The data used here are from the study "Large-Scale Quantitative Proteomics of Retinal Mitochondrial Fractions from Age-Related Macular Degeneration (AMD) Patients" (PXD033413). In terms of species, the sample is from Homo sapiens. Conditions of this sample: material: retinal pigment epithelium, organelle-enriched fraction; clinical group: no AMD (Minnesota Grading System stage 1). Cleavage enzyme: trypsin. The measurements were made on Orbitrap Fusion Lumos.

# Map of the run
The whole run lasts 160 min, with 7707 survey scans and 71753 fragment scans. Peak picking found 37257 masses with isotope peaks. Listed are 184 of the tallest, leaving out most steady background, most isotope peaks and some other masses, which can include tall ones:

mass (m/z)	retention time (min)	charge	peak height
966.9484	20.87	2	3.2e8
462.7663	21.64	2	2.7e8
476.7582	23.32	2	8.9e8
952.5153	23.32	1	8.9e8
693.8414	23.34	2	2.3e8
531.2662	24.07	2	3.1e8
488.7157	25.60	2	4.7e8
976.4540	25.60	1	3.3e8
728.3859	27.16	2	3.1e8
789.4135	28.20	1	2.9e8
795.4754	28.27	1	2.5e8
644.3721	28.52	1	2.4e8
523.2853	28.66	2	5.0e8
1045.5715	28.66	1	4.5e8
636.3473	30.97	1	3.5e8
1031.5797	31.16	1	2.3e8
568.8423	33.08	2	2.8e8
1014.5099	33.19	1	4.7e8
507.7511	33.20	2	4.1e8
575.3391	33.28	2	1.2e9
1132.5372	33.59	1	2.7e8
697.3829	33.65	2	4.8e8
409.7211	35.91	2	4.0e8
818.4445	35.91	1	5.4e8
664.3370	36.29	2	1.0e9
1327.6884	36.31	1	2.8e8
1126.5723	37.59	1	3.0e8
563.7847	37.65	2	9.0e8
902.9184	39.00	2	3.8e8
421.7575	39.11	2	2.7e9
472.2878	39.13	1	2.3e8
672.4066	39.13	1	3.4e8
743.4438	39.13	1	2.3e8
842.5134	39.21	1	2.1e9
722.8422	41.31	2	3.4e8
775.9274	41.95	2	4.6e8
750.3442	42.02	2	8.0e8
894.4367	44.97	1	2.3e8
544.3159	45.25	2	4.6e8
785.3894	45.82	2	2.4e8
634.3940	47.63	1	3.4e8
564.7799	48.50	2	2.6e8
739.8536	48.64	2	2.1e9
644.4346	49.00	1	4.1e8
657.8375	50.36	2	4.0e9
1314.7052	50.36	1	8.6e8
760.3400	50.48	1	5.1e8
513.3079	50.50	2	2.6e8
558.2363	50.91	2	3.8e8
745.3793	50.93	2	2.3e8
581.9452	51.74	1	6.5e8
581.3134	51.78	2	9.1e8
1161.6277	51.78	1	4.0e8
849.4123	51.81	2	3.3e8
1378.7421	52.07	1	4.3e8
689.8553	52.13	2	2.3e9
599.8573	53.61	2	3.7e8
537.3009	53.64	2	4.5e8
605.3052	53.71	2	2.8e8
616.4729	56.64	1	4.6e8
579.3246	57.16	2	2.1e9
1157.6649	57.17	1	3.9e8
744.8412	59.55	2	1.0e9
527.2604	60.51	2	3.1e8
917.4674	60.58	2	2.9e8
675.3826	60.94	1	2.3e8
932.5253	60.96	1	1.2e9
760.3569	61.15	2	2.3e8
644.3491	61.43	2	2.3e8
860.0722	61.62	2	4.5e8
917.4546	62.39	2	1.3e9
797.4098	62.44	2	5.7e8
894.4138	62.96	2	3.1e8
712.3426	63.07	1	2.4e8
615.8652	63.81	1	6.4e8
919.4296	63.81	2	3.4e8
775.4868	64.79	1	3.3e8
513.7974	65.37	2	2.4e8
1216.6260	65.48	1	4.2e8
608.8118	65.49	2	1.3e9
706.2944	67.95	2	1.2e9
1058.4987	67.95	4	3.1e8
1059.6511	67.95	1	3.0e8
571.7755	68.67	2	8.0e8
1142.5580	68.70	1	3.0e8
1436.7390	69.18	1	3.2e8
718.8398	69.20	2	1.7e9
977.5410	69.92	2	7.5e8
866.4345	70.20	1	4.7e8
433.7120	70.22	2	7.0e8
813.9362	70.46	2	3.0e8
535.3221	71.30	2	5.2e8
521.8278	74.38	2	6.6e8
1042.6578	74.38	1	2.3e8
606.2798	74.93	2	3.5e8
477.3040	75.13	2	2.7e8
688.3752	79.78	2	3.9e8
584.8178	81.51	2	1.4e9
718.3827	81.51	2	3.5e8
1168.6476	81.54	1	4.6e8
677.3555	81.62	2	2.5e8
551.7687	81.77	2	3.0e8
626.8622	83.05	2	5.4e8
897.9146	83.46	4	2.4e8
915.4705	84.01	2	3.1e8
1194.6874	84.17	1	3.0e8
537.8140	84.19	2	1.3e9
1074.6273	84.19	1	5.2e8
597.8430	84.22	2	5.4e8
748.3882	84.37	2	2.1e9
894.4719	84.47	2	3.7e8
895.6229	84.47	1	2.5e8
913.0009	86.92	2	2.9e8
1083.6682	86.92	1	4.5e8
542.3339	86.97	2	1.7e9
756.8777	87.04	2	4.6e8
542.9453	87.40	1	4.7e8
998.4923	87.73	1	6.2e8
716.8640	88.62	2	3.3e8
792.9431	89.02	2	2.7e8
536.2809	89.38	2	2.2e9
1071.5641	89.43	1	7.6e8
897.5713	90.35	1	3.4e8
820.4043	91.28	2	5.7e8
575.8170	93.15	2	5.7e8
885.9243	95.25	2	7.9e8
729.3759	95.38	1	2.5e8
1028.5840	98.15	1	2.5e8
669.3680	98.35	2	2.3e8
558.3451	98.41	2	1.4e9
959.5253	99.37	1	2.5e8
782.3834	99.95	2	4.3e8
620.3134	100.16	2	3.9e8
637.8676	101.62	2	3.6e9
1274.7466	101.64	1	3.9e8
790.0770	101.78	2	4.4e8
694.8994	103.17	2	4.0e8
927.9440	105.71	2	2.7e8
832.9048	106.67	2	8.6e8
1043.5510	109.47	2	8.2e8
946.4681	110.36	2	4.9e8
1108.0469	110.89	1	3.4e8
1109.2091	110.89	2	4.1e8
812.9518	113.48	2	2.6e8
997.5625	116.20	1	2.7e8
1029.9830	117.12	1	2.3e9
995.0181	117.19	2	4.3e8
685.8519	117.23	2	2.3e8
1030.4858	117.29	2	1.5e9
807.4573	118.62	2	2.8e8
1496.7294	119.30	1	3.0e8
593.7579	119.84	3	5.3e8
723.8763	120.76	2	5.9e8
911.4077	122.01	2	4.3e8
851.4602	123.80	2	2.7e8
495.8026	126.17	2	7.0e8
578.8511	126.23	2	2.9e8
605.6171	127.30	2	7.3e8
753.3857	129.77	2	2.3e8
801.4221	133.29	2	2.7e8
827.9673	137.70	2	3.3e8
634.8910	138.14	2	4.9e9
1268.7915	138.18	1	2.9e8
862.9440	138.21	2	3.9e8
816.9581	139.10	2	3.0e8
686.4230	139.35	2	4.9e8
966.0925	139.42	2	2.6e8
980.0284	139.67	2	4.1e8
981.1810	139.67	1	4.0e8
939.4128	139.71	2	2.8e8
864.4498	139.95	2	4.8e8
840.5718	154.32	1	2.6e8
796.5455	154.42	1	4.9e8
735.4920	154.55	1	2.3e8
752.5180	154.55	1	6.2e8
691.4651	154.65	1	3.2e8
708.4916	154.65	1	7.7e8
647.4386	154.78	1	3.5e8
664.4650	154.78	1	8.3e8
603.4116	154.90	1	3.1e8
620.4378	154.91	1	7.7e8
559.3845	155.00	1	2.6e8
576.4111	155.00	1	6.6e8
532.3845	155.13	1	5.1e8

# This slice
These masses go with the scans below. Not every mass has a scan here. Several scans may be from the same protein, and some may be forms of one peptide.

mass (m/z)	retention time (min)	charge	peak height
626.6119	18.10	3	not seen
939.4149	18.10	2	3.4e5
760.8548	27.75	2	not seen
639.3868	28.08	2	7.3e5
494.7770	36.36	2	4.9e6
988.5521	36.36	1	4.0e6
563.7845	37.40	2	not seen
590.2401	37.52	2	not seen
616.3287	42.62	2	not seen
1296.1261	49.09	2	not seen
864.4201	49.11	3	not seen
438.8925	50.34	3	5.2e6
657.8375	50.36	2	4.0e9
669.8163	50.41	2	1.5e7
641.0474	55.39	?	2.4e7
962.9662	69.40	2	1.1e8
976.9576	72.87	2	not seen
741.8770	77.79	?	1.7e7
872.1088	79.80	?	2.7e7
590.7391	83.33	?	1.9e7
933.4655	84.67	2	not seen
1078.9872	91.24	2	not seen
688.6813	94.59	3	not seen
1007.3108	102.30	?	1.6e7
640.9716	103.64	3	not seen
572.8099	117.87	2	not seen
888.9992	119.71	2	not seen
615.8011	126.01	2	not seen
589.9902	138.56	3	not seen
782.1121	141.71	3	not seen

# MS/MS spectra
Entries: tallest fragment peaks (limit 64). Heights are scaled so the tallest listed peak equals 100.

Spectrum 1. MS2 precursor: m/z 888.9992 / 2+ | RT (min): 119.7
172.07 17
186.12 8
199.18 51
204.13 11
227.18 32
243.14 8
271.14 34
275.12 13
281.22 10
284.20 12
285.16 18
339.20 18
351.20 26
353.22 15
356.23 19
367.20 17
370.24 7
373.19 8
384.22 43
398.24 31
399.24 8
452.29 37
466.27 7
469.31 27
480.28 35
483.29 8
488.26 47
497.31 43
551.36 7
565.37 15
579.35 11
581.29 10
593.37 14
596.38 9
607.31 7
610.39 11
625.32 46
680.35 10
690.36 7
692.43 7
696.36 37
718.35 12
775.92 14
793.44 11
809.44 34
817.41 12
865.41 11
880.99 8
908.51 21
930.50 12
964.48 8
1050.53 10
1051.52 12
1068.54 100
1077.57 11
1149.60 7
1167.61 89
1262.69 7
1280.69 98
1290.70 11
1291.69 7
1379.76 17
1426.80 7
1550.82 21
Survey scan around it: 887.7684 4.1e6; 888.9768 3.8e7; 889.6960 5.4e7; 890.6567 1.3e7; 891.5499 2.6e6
Identified fragments:
y_2 +GK: 204.13
y_3 +F: 351.20
y_4 +H: 488.26
y_5 +H: 625.32
y_6 +A: 696.36
y_7 +L: 809.44
y_8 +V: 908.51
y_9 +C[+57.0215]: 1068.54
y_10 +V: 1167.61
y_11 +L: 1280.69
y_12 +V: 1379.76
y_14 +GN: 1550.82
y_14^2: 775.92
b_2 +LL: 227.18
b_3 +G: 284.20
b_4 +N: 398.24
b_5 +V: 497.31
b_6 +L: 610.39
b_13: 1426.80
y_2-H2O: 186.12
b_5-NH3: 480.28
b_6-NH3: 593.37
b_7-NH3: 692.43
a_2: 199.18
a_4: 370.24
a_5: 469.31
internal GN: 172.07
internal GNV: 271.14
internal HH: 275.12
internal LGN: 285.16
internal LVC[+57.0215]: 373.19
internal LGNV: 384.22
Candidate: LLGNVLVC[+57.0215]VLAHHFGK
Est. probability: 99%

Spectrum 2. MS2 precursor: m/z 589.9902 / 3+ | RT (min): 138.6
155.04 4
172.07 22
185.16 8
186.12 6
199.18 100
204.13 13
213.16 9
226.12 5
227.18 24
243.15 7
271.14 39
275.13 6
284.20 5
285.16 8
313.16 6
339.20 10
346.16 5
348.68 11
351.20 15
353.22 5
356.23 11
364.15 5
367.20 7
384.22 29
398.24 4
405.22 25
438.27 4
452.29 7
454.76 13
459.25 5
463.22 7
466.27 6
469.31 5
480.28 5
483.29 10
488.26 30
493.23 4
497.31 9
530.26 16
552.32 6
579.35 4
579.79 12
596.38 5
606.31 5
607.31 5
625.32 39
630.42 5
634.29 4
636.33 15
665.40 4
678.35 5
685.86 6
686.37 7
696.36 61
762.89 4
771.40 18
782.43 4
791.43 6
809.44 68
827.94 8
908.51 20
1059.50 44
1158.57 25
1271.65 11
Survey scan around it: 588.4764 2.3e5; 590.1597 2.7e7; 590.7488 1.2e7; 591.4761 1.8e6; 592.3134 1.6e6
Against scan 1, the neutral mass is about 9.04 Da lighter. Recurring here: that scan's b_5, y_2, y_3, y_4, y_5, y_6, y_7 and y_8. Moved by the same mass, divided by the ion's charge: that scan's y_9 to 1059.50, y_10 to 1158.57, y_11 to 1271.65, y_14^2 to 771.40.
Identified fragments:
y_2 +GK: 204.13
y_3 +F: 351.20
y_4 +H: 488.26
y_5 +H: 625.32
y_5^2: 313.16
y_6 +A: 696.36
y_6^2: 348.68
y_7 +L: 809.44
y_7^2: 405.22
y_8 +V: 908.51
y_8^2: 454.76
y_9 +C[+47.9847]: 1059.50
y_9^2: 530.26
y_10 +V: 1158.57
y_10^2: 579.79
y_11 +L: 1271.65
y_11^2: 636.33
y_12^2 +V: 685.86
y_14^2 +GN: 771.40
y_15^2 +L: 827.94
b_2 +LL: 227.18
b_3 +G: 284.20
b_4 +N: 398.24
b_5 +V: 497.31
y_2-H2O: 186.12
y_14-NH3^2: 762.89
b_5-NH3: 480.28
a_2: 199.18
a_5: 469.31
internal GN: 172.07
internal VL-CO: 185.16
internal VL: 213.16
internal GNV: 271.14
internal HH: 275.13
internal LGN: 285.16
internal AHH: 346.16
internal LVC[+47.9847]: 364.15
internal LGNV: 384.22
internal LAHH: 459.25
internal VLVC[+47.9847]: 463.22
internal AHHF: 493.23
y_12^2 13C: 686.37
Candidate: LLGNVLVC[+47.9847]VLAHHFGK
Est. probability: 90%

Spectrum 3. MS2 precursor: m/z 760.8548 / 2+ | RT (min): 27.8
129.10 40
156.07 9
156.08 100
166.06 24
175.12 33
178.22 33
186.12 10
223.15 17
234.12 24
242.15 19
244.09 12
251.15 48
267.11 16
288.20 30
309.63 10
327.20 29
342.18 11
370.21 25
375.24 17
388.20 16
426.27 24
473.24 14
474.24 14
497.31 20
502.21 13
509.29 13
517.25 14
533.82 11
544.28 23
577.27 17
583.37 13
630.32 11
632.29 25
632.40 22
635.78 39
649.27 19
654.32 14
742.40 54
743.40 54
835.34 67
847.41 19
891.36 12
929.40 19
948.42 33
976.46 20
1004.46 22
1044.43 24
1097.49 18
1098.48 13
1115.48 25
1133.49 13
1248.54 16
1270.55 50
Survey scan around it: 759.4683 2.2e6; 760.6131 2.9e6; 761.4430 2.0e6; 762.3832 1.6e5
Identified fragments:
y_1 +H: 156.08
y_3 +SV: 342.18
y_4 +C[+57.0215]: 502.21
y_5 +F: 649.27
y_7 +NQ: 891.36
y_8 +L: 1004.46
y_9 +E: 1133.49
y_10 +H: 1270.55
y_10^2: 635.78
b_2 +IH: 251.15
b_3 +H: 388.20
b_4 +E: 517.25
b_5 +L: 630.32
y_9-H2O: 1115.48
b_3-H2O: 370.21
b_10-H2O: 1248.54
a_2: 223.15
Candidate: IHHELNQFC[+57.0215]SVH
Est. probability: 99%

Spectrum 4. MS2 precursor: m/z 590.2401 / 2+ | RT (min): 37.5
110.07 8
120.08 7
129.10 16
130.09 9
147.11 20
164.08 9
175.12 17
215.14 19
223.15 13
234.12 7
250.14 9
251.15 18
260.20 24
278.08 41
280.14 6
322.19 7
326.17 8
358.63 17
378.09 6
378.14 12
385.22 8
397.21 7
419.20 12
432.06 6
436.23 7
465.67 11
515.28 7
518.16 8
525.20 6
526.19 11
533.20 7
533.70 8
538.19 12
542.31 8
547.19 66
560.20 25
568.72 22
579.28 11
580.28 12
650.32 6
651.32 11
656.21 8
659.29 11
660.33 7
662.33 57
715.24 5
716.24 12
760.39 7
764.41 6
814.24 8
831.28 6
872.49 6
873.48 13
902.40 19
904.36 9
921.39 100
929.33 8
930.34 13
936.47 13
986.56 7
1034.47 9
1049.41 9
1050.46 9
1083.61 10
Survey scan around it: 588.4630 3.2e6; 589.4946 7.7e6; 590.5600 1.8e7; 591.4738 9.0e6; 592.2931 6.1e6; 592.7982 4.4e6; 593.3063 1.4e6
Identified fragments:
y_1 +R: 175.12
y_2 +F: 322.19
y_3 +N: 436.23
y_5 +PE: 662.33
y_7 +VD[+52.9115]: 929.33
y_8^2 +H: 533.70
b_2 +LH: 251.15
b_4 +VD[+52.9115]: 518.16
y_3-NH3: 419.20
a_2: 223.15
imm H: 110.07
imm F: 120.08
Candidate: LHVDPENFR + an iron(III) ion in place of three protons (+52.911 Da) (site open)
Est. probability: 90%

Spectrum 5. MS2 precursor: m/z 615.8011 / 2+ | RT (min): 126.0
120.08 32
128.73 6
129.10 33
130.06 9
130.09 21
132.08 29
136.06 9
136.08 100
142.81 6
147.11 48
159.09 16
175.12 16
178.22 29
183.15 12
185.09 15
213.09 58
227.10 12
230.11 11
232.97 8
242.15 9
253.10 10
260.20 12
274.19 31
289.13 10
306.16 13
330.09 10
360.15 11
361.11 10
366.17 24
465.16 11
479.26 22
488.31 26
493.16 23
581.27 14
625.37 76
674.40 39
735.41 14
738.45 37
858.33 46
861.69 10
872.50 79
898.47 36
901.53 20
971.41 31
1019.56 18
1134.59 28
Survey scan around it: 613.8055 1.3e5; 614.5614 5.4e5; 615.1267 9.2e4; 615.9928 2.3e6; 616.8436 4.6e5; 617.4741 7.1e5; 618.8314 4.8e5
Identified fragments:
y_1 +K: 147.11
y_2 +L: 260.20
y_4 +DL: 488.31
y_5 +H: 625.37
y_6 +I: 738.45
y_7 +Y: 901.53
b_2 +C[+39.9949]W: 330.09
b_3 +Y: 493.16
b_6 +IHD: 858.33
b_7 +L: 971.41
y_1-H2O: 129.10
y_1-NH3: 130.09
a_3: 465.16
internal HD: 253.10
internal IHD: 366.17
internal IHDL: 479.26
imm Y: 136.08
imm W: 159.09
Candidate: C[+39.9949]WYIHDLLK
Est. probability: 75%
Could also be: something unlisted - 25%

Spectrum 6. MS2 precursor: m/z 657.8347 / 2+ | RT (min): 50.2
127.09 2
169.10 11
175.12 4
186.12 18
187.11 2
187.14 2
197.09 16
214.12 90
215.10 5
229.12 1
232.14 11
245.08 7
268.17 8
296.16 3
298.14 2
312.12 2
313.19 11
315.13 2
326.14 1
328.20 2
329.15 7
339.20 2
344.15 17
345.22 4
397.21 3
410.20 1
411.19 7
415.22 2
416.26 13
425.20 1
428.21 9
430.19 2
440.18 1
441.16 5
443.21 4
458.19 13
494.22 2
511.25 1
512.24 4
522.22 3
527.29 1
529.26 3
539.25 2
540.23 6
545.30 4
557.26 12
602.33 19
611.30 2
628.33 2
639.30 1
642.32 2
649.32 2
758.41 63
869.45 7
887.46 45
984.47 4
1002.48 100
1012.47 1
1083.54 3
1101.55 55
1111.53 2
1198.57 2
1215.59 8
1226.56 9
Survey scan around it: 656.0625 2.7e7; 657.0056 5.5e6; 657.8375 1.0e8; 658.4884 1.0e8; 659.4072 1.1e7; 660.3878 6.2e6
Identified fragments:
y_1 +R: 175.12
y_2 +G: 232.14
y_3 +L: 345.22
y_4 +A: 416.26
y_5 +E: 545.30
y_6 +G: 602.33
y_8 +VG: 758.41
y_9 +E: 887.46
y_10 +D: 1002.48
y_11 +V: 1101.55
y_12 +N: 1215.59
b_2 +VN: 214.12
b_3 +V: 313.19
b_4 +D: 428.21
b_5 +E: 557.26
b_11: 1083.54
y_3-NH3: 328.20
y_7-NH3: 642.32
y_9-H2O: 869.45
y_10-H2O: 984.47
y_12-NH3: 1198.57
b_2-NH3: 197.09
b_3-NH3: 296.16
b_4-H2O: 410.20
b_4-NH3: 411.19
b_5-H2O: 539.25
b_5-NH3: 540.23
b_6-NH3: 639.30
a_2: 186.12
a_5: 529.26
p-NH3^2: 649.32
internal VD-CO: 187.11
internal VD: 215.10
internal EV: 229.12
internal DE: 245.08
internal GGEA: 315.13
internal VDE-H2O: 326.14
internal NVD: 329.15
internal VDE: 344.15
internal VDEV: 443.21
internal NVDE: 458.19
Candidate: VNVDEVGGEALGR
Est. probability: 99%

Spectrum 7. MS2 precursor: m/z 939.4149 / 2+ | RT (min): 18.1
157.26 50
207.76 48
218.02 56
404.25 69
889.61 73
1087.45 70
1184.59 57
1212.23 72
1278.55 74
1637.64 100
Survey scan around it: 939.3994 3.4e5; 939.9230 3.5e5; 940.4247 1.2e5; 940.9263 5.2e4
Identified fragments:
y_3 +KEK: 404.25
y_10: 1278.55
b_9: 1087.45
Candidate: LKDQDQDEDEEEKEK
Est. probability: 60%
Could also be: something unlisted - 40%

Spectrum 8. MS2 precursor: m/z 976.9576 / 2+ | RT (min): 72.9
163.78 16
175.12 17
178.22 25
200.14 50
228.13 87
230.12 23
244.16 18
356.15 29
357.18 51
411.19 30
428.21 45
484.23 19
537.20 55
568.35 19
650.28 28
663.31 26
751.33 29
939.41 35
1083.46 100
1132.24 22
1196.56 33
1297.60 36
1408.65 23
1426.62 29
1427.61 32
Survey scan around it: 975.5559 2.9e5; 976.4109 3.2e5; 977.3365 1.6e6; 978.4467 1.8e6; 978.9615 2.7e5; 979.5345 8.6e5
Identified fragments:
y_4: 537.20
y_5 +I: 650.28
y_6 +T: 751.33
y_8 +TS: 939.41
y_10 +GS: 1083.46
y_11 +L: 1196.56
y_12 +T: 1297.60
y_13 +E: 1426.62
b_2 +NL: 228.13
b_3 +E: 357.18
b_4 +A: 428.21
b_4-NH3: 411.19
a_2: 200.14
y_13 13C: 1427.61
Candidate: NLEAVETLGSTSTIC[+57.0215]S[+27.9949]DK
Est. probability: 90%

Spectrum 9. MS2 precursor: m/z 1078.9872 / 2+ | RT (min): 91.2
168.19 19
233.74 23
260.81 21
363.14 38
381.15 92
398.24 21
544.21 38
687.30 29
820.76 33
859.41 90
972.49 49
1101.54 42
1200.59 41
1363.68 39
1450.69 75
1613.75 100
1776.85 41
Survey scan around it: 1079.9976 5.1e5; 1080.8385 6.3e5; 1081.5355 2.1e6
Identified fragments:
y_8: 859.41
y_9 +L: 972.49
y_10 +E: 1101.54
y_11 +V: 1200.59
y_12 +Y: 1363.68
y_13 +S: 1450.69
y_14 +Y: 1613.75
y_15 +Y: 1776.85
b_3 +DQH: 381.15
b_4 +Y: 544.21
b_3-H2O: 363.14
Candidate: DQHYYSYVELPLAC[+57.0215]EGGR
Est. probability: 90%

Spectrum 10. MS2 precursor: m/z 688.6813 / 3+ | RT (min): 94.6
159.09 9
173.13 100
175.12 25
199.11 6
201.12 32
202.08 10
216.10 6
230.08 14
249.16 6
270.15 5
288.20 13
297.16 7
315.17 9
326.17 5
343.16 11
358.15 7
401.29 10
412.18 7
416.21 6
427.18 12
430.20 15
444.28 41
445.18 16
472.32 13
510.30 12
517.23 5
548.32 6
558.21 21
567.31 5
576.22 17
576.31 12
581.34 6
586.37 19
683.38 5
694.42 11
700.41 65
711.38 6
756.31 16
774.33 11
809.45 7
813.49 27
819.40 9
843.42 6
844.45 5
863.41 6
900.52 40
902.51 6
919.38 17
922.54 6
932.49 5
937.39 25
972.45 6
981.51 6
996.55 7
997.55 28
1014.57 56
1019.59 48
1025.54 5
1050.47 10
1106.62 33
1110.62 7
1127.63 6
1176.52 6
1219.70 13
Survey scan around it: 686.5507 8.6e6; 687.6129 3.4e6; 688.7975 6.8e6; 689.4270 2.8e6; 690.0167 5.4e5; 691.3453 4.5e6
Identified fragments:
y_1 +R: 175.12
y_2 +L: 288.20
y_3 +I: 401.29
y_4 +A: 472.32
y_5 +N: 586.37
y_6 +N: 700.41
y_7 +L: 813.49
y_8 +S: 900.52
y_9 +N: 1014.57
b_3 +GYH: 358.15
b_4 +S: 445.18
b_5 +M: 576.22
b_7 +PT: 774.33
b_8 +Y: 937.39
b_9 +L: 1050.47
y_6-NH3: 683.38
y_9-H2O: 996.55
y_9-NH3: 997.55
y_10-NH3: 1110.62
b_4-H2O: 427.18
b_5-H2O: 558.21
b_7-H2O: 756.31
b_8-H2O: 919.38
internal PT: 199.11
internal NS: 202.08
Candidate: GYHSMPTYLNSLNNAILR
Est. probability: 99%
Probably mixed in: TVNDLSSQLSPLDLHPSLK (3+, m/z 688.70): b_2 201.12, b_3 315.17, b_4 430.20, y_4 444.28, y_5 581.34, y_6 694.42, y_9 1019.59, y_10 1106.62, y_11 1219.70

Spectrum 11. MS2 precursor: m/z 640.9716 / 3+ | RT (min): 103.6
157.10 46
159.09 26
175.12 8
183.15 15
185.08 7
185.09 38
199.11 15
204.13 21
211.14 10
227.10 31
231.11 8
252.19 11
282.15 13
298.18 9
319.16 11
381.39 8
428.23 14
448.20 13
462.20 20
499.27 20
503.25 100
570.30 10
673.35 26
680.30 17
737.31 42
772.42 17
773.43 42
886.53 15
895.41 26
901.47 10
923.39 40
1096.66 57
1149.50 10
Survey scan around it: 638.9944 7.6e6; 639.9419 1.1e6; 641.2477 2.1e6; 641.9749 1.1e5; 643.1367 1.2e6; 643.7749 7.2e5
Identified fragments:
y_2 +GK: 204.13
y_3 +D: 319.16
y_5 +PS: 503.25
y_7 +GI: 673.35
y_8 +V: 772.42
y_9 +E: 901.47
b_5: 680.30
b_6 +G: 737.31
b_7 +W: 923.39
b_7^2: 462.20
b_9 +PE: 1149.50
a_2: 231.11
a_7: 895.41
internal VG: 157.10
internal IP-CO: 183.15
internal PS: 185.09
internal PE-CO: 199.11
internal IP: 211.14
internal PE: 227.10
internal IPS: 298.18
imm W: 159.09
Candidate: [-17.0265]-QFHFHGWPEVGIPSDGK
Est. probability: 99%

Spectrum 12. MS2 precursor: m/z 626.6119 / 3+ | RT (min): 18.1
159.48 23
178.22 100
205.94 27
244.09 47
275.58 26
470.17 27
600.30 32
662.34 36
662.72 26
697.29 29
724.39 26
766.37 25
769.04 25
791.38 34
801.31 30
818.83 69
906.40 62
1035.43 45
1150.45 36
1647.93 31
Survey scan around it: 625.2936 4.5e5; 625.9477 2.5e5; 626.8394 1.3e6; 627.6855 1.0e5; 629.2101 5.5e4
Identified fragments:
y_5: 662.34
y_6 +E: 791.38
y_7 +D: 906.40
y_11^2: 697.29
y_13^2 +DQ: 818.83
b_5: 600.30
Candidate: LKDQDQDEDEEEKEK
Est. probability: 90%

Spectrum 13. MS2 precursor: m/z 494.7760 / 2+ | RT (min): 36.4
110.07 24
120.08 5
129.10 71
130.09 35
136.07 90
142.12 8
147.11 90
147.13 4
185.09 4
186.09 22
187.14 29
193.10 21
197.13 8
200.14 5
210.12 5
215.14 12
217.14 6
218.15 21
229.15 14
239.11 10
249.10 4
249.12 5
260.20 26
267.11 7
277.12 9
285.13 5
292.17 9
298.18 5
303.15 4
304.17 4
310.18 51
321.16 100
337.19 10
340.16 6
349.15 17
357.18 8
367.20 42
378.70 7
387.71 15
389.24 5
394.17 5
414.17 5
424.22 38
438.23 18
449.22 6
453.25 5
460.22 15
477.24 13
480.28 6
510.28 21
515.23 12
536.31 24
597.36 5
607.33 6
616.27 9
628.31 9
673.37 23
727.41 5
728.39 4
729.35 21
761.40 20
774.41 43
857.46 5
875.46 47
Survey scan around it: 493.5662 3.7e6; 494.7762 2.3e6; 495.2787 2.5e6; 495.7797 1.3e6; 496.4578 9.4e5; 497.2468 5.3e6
Identified fragments:
y_1 +K: 147.11
y_2 +L: 260.20
y_3 +E: 389.24
y_4 +F: 536.31
y_5 +H: 673.37
y_5^2: 337.19
y_6 +T: 774.41
y_6^2: 387.71
y_7 +T: 875.46
y_7^2: 438.23
b_2 +IT: 215.14
b_4 +TH: 453.25
b_6 +FE: 729.35
y_1-H2O: 129.10
y_1-NH3: 130.09
y_6-H2O^2: 378.70
y_7-H2O: 857.46
b_2-H2O: 197.13
b_3-H2O: 298.18
a_2: 187.14
internal TTH: 340.16
internal HFE: 414.17
internal THFE: 515.23
imm H: 110.07
imm F: 120.08
Candidate: ITTHFELK
Est. probability: 99%

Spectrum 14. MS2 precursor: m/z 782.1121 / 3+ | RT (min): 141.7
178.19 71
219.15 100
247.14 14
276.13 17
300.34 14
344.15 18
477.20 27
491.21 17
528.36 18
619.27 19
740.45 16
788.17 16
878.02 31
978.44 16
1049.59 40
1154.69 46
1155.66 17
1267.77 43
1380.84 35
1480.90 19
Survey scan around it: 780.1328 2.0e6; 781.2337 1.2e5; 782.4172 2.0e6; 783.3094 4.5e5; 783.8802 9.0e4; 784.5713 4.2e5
Identified fragments:
y_11: 1154.69
y_12 +L: 1267.77
y_13 +I: 1380.84
y_14^2 +V: 740.45
y_16^2 +FQ: 878.02
y_19^2 +DDL: 1049.59
b_2 +FV: 247.14
b_4 +DD: 477.20
a_2: 219.15
internal FQ: 276.13
internal DDLF: 491.21
Candidate: FVDDLFQVILSTSRPVPLAVK
Est. probability: 90%

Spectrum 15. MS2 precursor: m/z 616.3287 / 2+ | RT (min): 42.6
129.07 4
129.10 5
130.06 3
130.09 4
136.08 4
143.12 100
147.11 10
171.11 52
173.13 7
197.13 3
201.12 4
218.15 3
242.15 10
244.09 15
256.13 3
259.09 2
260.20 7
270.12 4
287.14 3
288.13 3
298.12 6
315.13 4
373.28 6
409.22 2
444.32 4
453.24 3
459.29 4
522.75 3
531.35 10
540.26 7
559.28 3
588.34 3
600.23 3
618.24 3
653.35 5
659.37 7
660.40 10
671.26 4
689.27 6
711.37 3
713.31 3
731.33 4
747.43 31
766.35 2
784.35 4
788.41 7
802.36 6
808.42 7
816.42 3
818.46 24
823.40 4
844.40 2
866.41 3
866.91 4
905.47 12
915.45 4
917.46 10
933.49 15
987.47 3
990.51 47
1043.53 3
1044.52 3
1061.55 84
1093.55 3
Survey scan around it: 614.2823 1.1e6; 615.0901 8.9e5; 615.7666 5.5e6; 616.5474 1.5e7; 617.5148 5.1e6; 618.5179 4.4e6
Identified fragments:
y_1 +K: 147.11
y_2 +L: 260.20
y_3 +L: 373.28
y_4 +A: 444.32
y_5 +S: 531.35
y_6 +E: 660.40
y_7 +S: 747.43
y_8 +A: 818.46
y_9 +D: 933.49
y_10 +G: 990.51
y_11 +A: 1061.55
b_2 +AV: 171.11
b_3 +A: 242.15
y_1-H2O: 129.10
y_1-NH3: 130.09
y_11-H2O: 1043.53
y_11-NH3: 1044.52
a_2: 143.12
internal AG: 129.07
internal AGD: 244.09
internal AGDA: 315.13
Candidate: AVAGDASESALLK
Est. probability: 99%

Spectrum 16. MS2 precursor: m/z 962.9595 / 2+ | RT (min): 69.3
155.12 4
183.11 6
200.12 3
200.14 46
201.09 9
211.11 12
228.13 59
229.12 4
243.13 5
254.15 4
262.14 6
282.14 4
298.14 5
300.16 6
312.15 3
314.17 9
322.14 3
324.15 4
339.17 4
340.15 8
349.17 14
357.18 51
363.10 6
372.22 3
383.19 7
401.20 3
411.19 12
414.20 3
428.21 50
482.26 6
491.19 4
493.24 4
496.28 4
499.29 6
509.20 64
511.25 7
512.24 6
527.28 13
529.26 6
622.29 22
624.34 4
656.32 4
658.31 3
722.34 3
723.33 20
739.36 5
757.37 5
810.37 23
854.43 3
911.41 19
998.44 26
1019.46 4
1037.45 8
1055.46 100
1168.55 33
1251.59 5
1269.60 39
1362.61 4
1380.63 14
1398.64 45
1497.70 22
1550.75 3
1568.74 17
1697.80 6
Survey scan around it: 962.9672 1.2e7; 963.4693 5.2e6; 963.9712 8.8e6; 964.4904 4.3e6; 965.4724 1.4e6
Relative to scan 8, this peptide measures about 28.00 Da lighter. The peaks in common include scan 8's b_2, b_3 and b_4. Shifted by that mass: that scan's y_4 to 509.20, y_5 to 622.29, y_6 to 723.33, y_8 to 911.41, y_10 to 1055.46.
Identified fragments:
y_2 +DK: 262.14
y_3 +S: 349.17
y_4 +C[+57.0215]: 509.20
y_5 +I: 622.29
y_6 +T: 723.33
y_7 +S: 810.37
y_8 +T: 911.41
y_9 +S: 998.44
y_10 +G: 1055.46
y_11 +L: 1168.55
y_12 +T: 1269.60
y_13 +E: 1398.64
y_14 +V: 1497.70
y_15 +A: 1568.74
b_2 +NL: 228.13
b_3 +E: 357.18
b_4 +A: 428.21
b_5 +V: 527.28
b_6 +E: 656.32
b_7 +T: 757.37
y_4-H2O: 491.19
y_10-H2O: 1037.45
y_12-H2O: 1251.59
y_13-H2O: 1380.63
b_2-NH3: 211.11
b_3-H2O: 339.17
b_3-NH3: 340.15
b_4-NH3: 411.19
b_7-H2O: 739.36
a_2: 200.14
a_5: 499.29
internal EA: 201.09
internal VE: 229.12
internal LE: 243.13
internal EAV-H2O: 282.14
internal EAV: 300.16
internal LEA: 314.17
internal C[+57.0215]SD: 363.10
internal AVET: 401.20
Candidate: NLEAVETLGSTSTIC[+57.0215]SDK
Est. probability: 99%

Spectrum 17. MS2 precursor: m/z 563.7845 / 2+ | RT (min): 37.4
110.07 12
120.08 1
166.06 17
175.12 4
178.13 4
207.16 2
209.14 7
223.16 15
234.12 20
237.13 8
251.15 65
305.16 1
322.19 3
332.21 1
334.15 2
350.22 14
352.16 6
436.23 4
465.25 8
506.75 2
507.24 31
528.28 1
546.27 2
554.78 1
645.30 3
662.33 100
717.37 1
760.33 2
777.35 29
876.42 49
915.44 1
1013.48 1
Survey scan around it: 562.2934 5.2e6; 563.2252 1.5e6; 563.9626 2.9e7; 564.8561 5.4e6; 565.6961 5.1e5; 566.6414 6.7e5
Against scan 4, this peptide measures about 52.91 Da lighter. Shared peaks include that scan's b_2, y_1, y_2, y_3 and y_5. Shifted by that mass, divided by the ion's charge: scan 4's b_4 to 465.25, y_7 to 876.42, y_8^2 to 507.24.
Identified fragments:
y_1 +R: 175.12
y_2 +F: 322.19
y_3 +N: 436.23
y_5 +PE: 662.33
y_6 +D: 777.35
y_7 +V: 876.42
y_8 +H: 1013.48
y_8^2: 507.24
b_2 +LH: 251.15
b_3 +V: 350.22
b_4 +D: 465.25
y_2-NH3: 305.16
y_5-NH3: 645.30
y_6-NH3: 760.33
b_3-H2O: 332.21
a_2: 223.16
p-H2O^2: 554.78
internal HV-CO: 209.14
internal HV: 237.13
internal HVD: 352.16
imm H: 110.07
imm F: 120.08
Candidate: LHVDPENFR
Est. probability: 99%

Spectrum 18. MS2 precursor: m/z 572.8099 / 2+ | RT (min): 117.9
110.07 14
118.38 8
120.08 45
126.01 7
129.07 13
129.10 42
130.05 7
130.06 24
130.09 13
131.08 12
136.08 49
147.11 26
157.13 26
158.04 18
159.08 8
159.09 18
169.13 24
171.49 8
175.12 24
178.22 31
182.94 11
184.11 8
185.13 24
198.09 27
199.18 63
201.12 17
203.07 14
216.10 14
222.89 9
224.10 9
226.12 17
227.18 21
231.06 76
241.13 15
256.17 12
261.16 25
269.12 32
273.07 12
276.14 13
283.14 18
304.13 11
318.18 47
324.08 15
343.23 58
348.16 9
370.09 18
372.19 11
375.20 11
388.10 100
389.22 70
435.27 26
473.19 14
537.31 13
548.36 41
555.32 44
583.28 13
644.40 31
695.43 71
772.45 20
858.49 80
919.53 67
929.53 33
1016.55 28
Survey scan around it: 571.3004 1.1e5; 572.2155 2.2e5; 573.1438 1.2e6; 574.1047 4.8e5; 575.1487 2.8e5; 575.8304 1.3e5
Identified fragments:
y_1 +R: 175.12
y_3 +FL: 435.27
y_4 +L: 548.36
y_5 +F: 695.43
y_6 +Y: 858.49
y_7 +A: 929.53
y_8 +S: 1016.55
b_2 +GA: 129.07
b_3 +S: 216.10
b_3-H2O: 198.09
b_4-H2O: 269.12
imm F: 120.08
imm Y: 136.08
Candidate: GASAYFLFLR
Est. probability: 99%

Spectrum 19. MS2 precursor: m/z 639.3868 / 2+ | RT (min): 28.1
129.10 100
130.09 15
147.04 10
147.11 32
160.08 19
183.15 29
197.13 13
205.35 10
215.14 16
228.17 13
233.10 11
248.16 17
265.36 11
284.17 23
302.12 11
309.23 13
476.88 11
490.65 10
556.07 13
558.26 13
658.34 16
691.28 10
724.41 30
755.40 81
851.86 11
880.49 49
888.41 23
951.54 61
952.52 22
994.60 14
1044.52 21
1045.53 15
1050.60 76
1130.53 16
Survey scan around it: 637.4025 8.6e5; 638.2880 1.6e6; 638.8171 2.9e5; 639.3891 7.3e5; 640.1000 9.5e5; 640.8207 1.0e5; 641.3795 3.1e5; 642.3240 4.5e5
Identified fragments:
y_1 +K: 147.11
y_2 +H: 284.17
y_7: 724.41
y_9 +GV: 880.49
y_10 +A: 951.54
y_11 +V: 1050.60
b_2 +KV: 228.17
b_11: 994.60
y_1-H2O: 129.10
y_1-NH3: 130.09
b_3-H2O: 309.23
Candidate: KVVAGVANALAHK
Est. probability: 99%

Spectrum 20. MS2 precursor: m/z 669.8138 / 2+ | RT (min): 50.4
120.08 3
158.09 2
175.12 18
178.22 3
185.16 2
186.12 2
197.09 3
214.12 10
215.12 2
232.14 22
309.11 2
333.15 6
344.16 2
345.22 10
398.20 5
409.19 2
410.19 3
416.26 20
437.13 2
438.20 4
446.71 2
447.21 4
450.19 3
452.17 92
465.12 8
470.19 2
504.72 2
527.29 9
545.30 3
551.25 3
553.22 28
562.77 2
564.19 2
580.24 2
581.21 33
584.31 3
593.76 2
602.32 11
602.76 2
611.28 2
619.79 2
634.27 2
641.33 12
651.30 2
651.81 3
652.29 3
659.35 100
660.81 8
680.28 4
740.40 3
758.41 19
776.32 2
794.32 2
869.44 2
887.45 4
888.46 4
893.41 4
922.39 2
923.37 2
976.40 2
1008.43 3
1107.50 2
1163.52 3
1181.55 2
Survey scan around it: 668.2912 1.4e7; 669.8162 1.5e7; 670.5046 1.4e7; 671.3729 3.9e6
Compared with scan 6, the neutral mass is about 23.96 Da heavier. The peaks in common include scan 6's y_1, y_2, y_3, y_4, y_5, y_6, y_8 and y_9. Moved by the same mass: that scan's b_4 to 452.17, b_5 to 581.21.
Identified fragments:
y_1 +R: 175.12
y_2 +G: 232.14
y_3 +L: 345.22
y_4 +A: 416.26
y_5 +E: 545.30
y_6 +G: 602.32
y_7 +G: 659.35
y_8 +V: 758.41
y_9 +E: 887.45
b_2 +VN: 214.12
b_4 +VD[+23.9581]: 452.17
b_5 +E: 581.21
b_6 +V: 680.28
b_8 +GG: 794.32
b_9 +E: 923.37
y_1-NH3: 158.09
y_2-NH3: 215.12
y_5-H2O: 527.29
y_6-H2O: 584.31
y_7-H2O: 641.33
y_8-H2O: 740.40
y_9-H2O: 869.44
y_10-H2O: 1008.43
y_10-H2O^2: 504.72
y_12-H2O^2: 611.28
b_2-NH3: 197.09
b_5-NH3: 564.19
b_8-H2O: 776.32
b_10-H2O: 976.40
a_2: 186.12
a_5: 553.22
a_6: 652.29
p-H2O^2: 660.81
y_9 13C: 888.46
Candidate: VNVDEVGGEALGR and an aluminium ion in place of three protons (+23.958 Da), position not fixed by the fragments
Est. probability: 90%

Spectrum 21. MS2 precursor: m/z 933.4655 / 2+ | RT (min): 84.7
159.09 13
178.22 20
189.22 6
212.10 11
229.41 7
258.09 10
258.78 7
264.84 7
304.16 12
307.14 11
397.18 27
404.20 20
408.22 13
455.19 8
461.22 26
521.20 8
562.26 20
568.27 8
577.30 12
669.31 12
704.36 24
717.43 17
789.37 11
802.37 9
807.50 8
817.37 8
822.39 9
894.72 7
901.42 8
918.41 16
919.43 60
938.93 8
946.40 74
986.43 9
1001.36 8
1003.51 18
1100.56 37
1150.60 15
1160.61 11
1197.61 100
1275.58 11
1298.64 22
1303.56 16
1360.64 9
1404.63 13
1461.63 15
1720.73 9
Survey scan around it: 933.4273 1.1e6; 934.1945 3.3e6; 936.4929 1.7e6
Identified fragments:
y_5: 704.36
y_8 +PTT: 1003.51
y_9 +P: 1100.56
y_10 +P: 1197.61
y_11 +T: 1298.64
b_5: 455.19
b_6 +L: 568.27
b_7 +T: 669.31
imm W: 159.09
Candidate: DGPNALTPPPTTPEW[+31.9898]IK
Est. probability: 35%
Could also be: something unlisted - 65%

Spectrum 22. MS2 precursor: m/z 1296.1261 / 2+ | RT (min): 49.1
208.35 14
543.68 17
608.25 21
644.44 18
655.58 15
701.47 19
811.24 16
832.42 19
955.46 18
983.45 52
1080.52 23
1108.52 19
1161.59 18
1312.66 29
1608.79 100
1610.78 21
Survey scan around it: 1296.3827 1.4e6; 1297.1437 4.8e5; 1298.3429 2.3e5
Identified fragments:
y_8: 832.42
y_15: 1608.79
y_22^2: 1108.52
b_10: 983.45
b_11 +P: 1080.52
a_10: 955.46
Candidate: VYLGPGSDGHPYSTQSIQQGSAVSR
Est. probability: 60%
Could also be: something unlisted - 40%

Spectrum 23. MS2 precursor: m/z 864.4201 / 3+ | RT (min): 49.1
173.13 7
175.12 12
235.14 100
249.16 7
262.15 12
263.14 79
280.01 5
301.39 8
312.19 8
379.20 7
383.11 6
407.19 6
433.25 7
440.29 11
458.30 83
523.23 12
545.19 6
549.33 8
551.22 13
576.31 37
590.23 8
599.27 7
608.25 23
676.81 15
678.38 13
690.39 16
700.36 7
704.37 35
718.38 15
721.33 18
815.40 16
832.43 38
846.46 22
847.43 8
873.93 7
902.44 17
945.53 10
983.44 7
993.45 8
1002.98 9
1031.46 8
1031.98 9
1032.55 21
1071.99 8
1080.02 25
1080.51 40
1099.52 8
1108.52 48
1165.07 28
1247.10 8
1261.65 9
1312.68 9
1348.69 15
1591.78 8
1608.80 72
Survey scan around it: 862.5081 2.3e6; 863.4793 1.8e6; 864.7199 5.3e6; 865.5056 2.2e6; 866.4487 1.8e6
Identified fragments:
y_1 +R: 175.12
y_2 +S: 262.15
y_6: 576.31
y_7 +Q: 704.37
y_8 +Q: 832.43
y_9 +I: 945.53
y_10 +S: 1032.55
y_12 +TQ: 1261.65
y_13 +S: 1348.69
y_15 +PY: 1608.80
y_19^2: 1002.98
y_21^2 +PG: 1080.02
y_22^2 +G: 1108.52
y_23^2 +L: 1165.07
b_2 +VY: 263.14
b_4 +LG: 433.25
b_11: 1080.51
y_8-NH3: 815.40
y_15-NH3: 1591.78
y_22-H2O^2: 1099.52
b_21-NH3^2: 1071.99
a_2: 235.14
internal PGSDGH: 551.22
Candidate: VYLGPGSDGHPYSTQSIQQGSAVSR
Est. probability: 99%

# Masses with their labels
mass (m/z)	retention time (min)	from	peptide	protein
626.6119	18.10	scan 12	LKDQDQDEDEEEKEK	GTF2F1
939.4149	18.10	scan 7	LKDQDQDEDEEEKEK (uncertain)	GTF2F1, if the peptide is right
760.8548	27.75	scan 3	IHHELNQFC[+57.0215]SVH	ERLIN2
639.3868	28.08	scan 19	KVVAGVANALAHK	HBB (or a close relative)
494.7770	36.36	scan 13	ITTHFELK	AK3
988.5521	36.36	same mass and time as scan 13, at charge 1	ITTHFELK	AK3
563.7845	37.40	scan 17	LHVDPENFR	HBB (or a close relative)
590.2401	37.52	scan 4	LHVDPENFR with an iron(III) ion in place of three protons (+52.911 Da) (unlocalised)	HBB (or a close relative)
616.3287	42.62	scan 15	AVAGDASESALLK	ATP1A1
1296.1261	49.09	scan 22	VYLGPGSDGHPYSTQSIQQGSAVSR (uncertain)	PLXNB1, if the peptide is right
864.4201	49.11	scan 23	VYLGPGSDGHPYSTQSIQQGSAVSR	PLXNB1
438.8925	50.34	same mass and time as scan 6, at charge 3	VNVDEVGGEALGR	HBB (or a close relative)
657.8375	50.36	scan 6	VNVDEVGGEALGR	HBB (or a close relative)
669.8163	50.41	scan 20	VNVDEVGGEALGR and an aluminium ion in place of three protons (+23.958 Da), position not fixed by the fragments	HBB (or a close relative)
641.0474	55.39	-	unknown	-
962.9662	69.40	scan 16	NLEAVETLGSTSTIC[+57.0215]SDK	ATP1A1 (or a close relative)
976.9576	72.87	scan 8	NLEAVETLGSTSTIC[+57.0215]S[+27.9949]DK	ATP1A1 (or a close relative)
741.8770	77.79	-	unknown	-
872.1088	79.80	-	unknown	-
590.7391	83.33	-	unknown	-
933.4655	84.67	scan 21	DGPNALTPPPTTPEW[+31.9898]IK (only a guess)	ATP1A1, if the peptide is right
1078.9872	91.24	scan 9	DQHYYSYVELPLAC[+57.0215]EGGR	PLXNB1
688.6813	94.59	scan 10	GYHSMPTYLNSLNNAILR	ABCA2
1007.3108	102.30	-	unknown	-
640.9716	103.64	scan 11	[-17.0265]-QFHFHGWPEVGIPSDGK	PTPRA
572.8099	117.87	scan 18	GASAYFLFLR	PLXNB1
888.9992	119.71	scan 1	LLGNVLVC[+57.0215]VLAHHFGK	HBB (or a close relative)
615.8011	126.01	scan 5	C[+39.9949]WYIHDLLK (uncertain)	UFC1, if the peptide is right
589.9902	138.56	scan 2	LLGNVLVC[+47.9847]VLAHHFGK	HBB (or a close relative)
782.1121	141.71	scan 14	FVDDLFQVILSTSRPVPLAVK	PLXNB1

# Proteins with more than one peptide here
- Scans 1, 2, 4, 6, 17, 19 and 20: 4 peptides of Hemoglobin subunit beta (HBB, P68871). These scans cover residues 19-31, 97-121 and 133-145 of its 147 residues. 2 of the peptides could also come from a close relative.
- Scans 8, 15 and 16: 2 peptides of Sodium/potassium-transporting ATPase subunit alpha-1 (ATP1A1, P05023). These scans cover residues 360-377 and 446-458 of its 1023 residues. 1 of the peptides could also come from a close relative. Scan 21 may belong here too.
- Scans 9, 14, 18 and 23: 4 peptides of Plexin-B1 (PLXNB1, O43157). These scans cover residues 225-234, 255-272, 431-455 and 1932-1952 of its 2135 residues. Scan 22 may belong here too.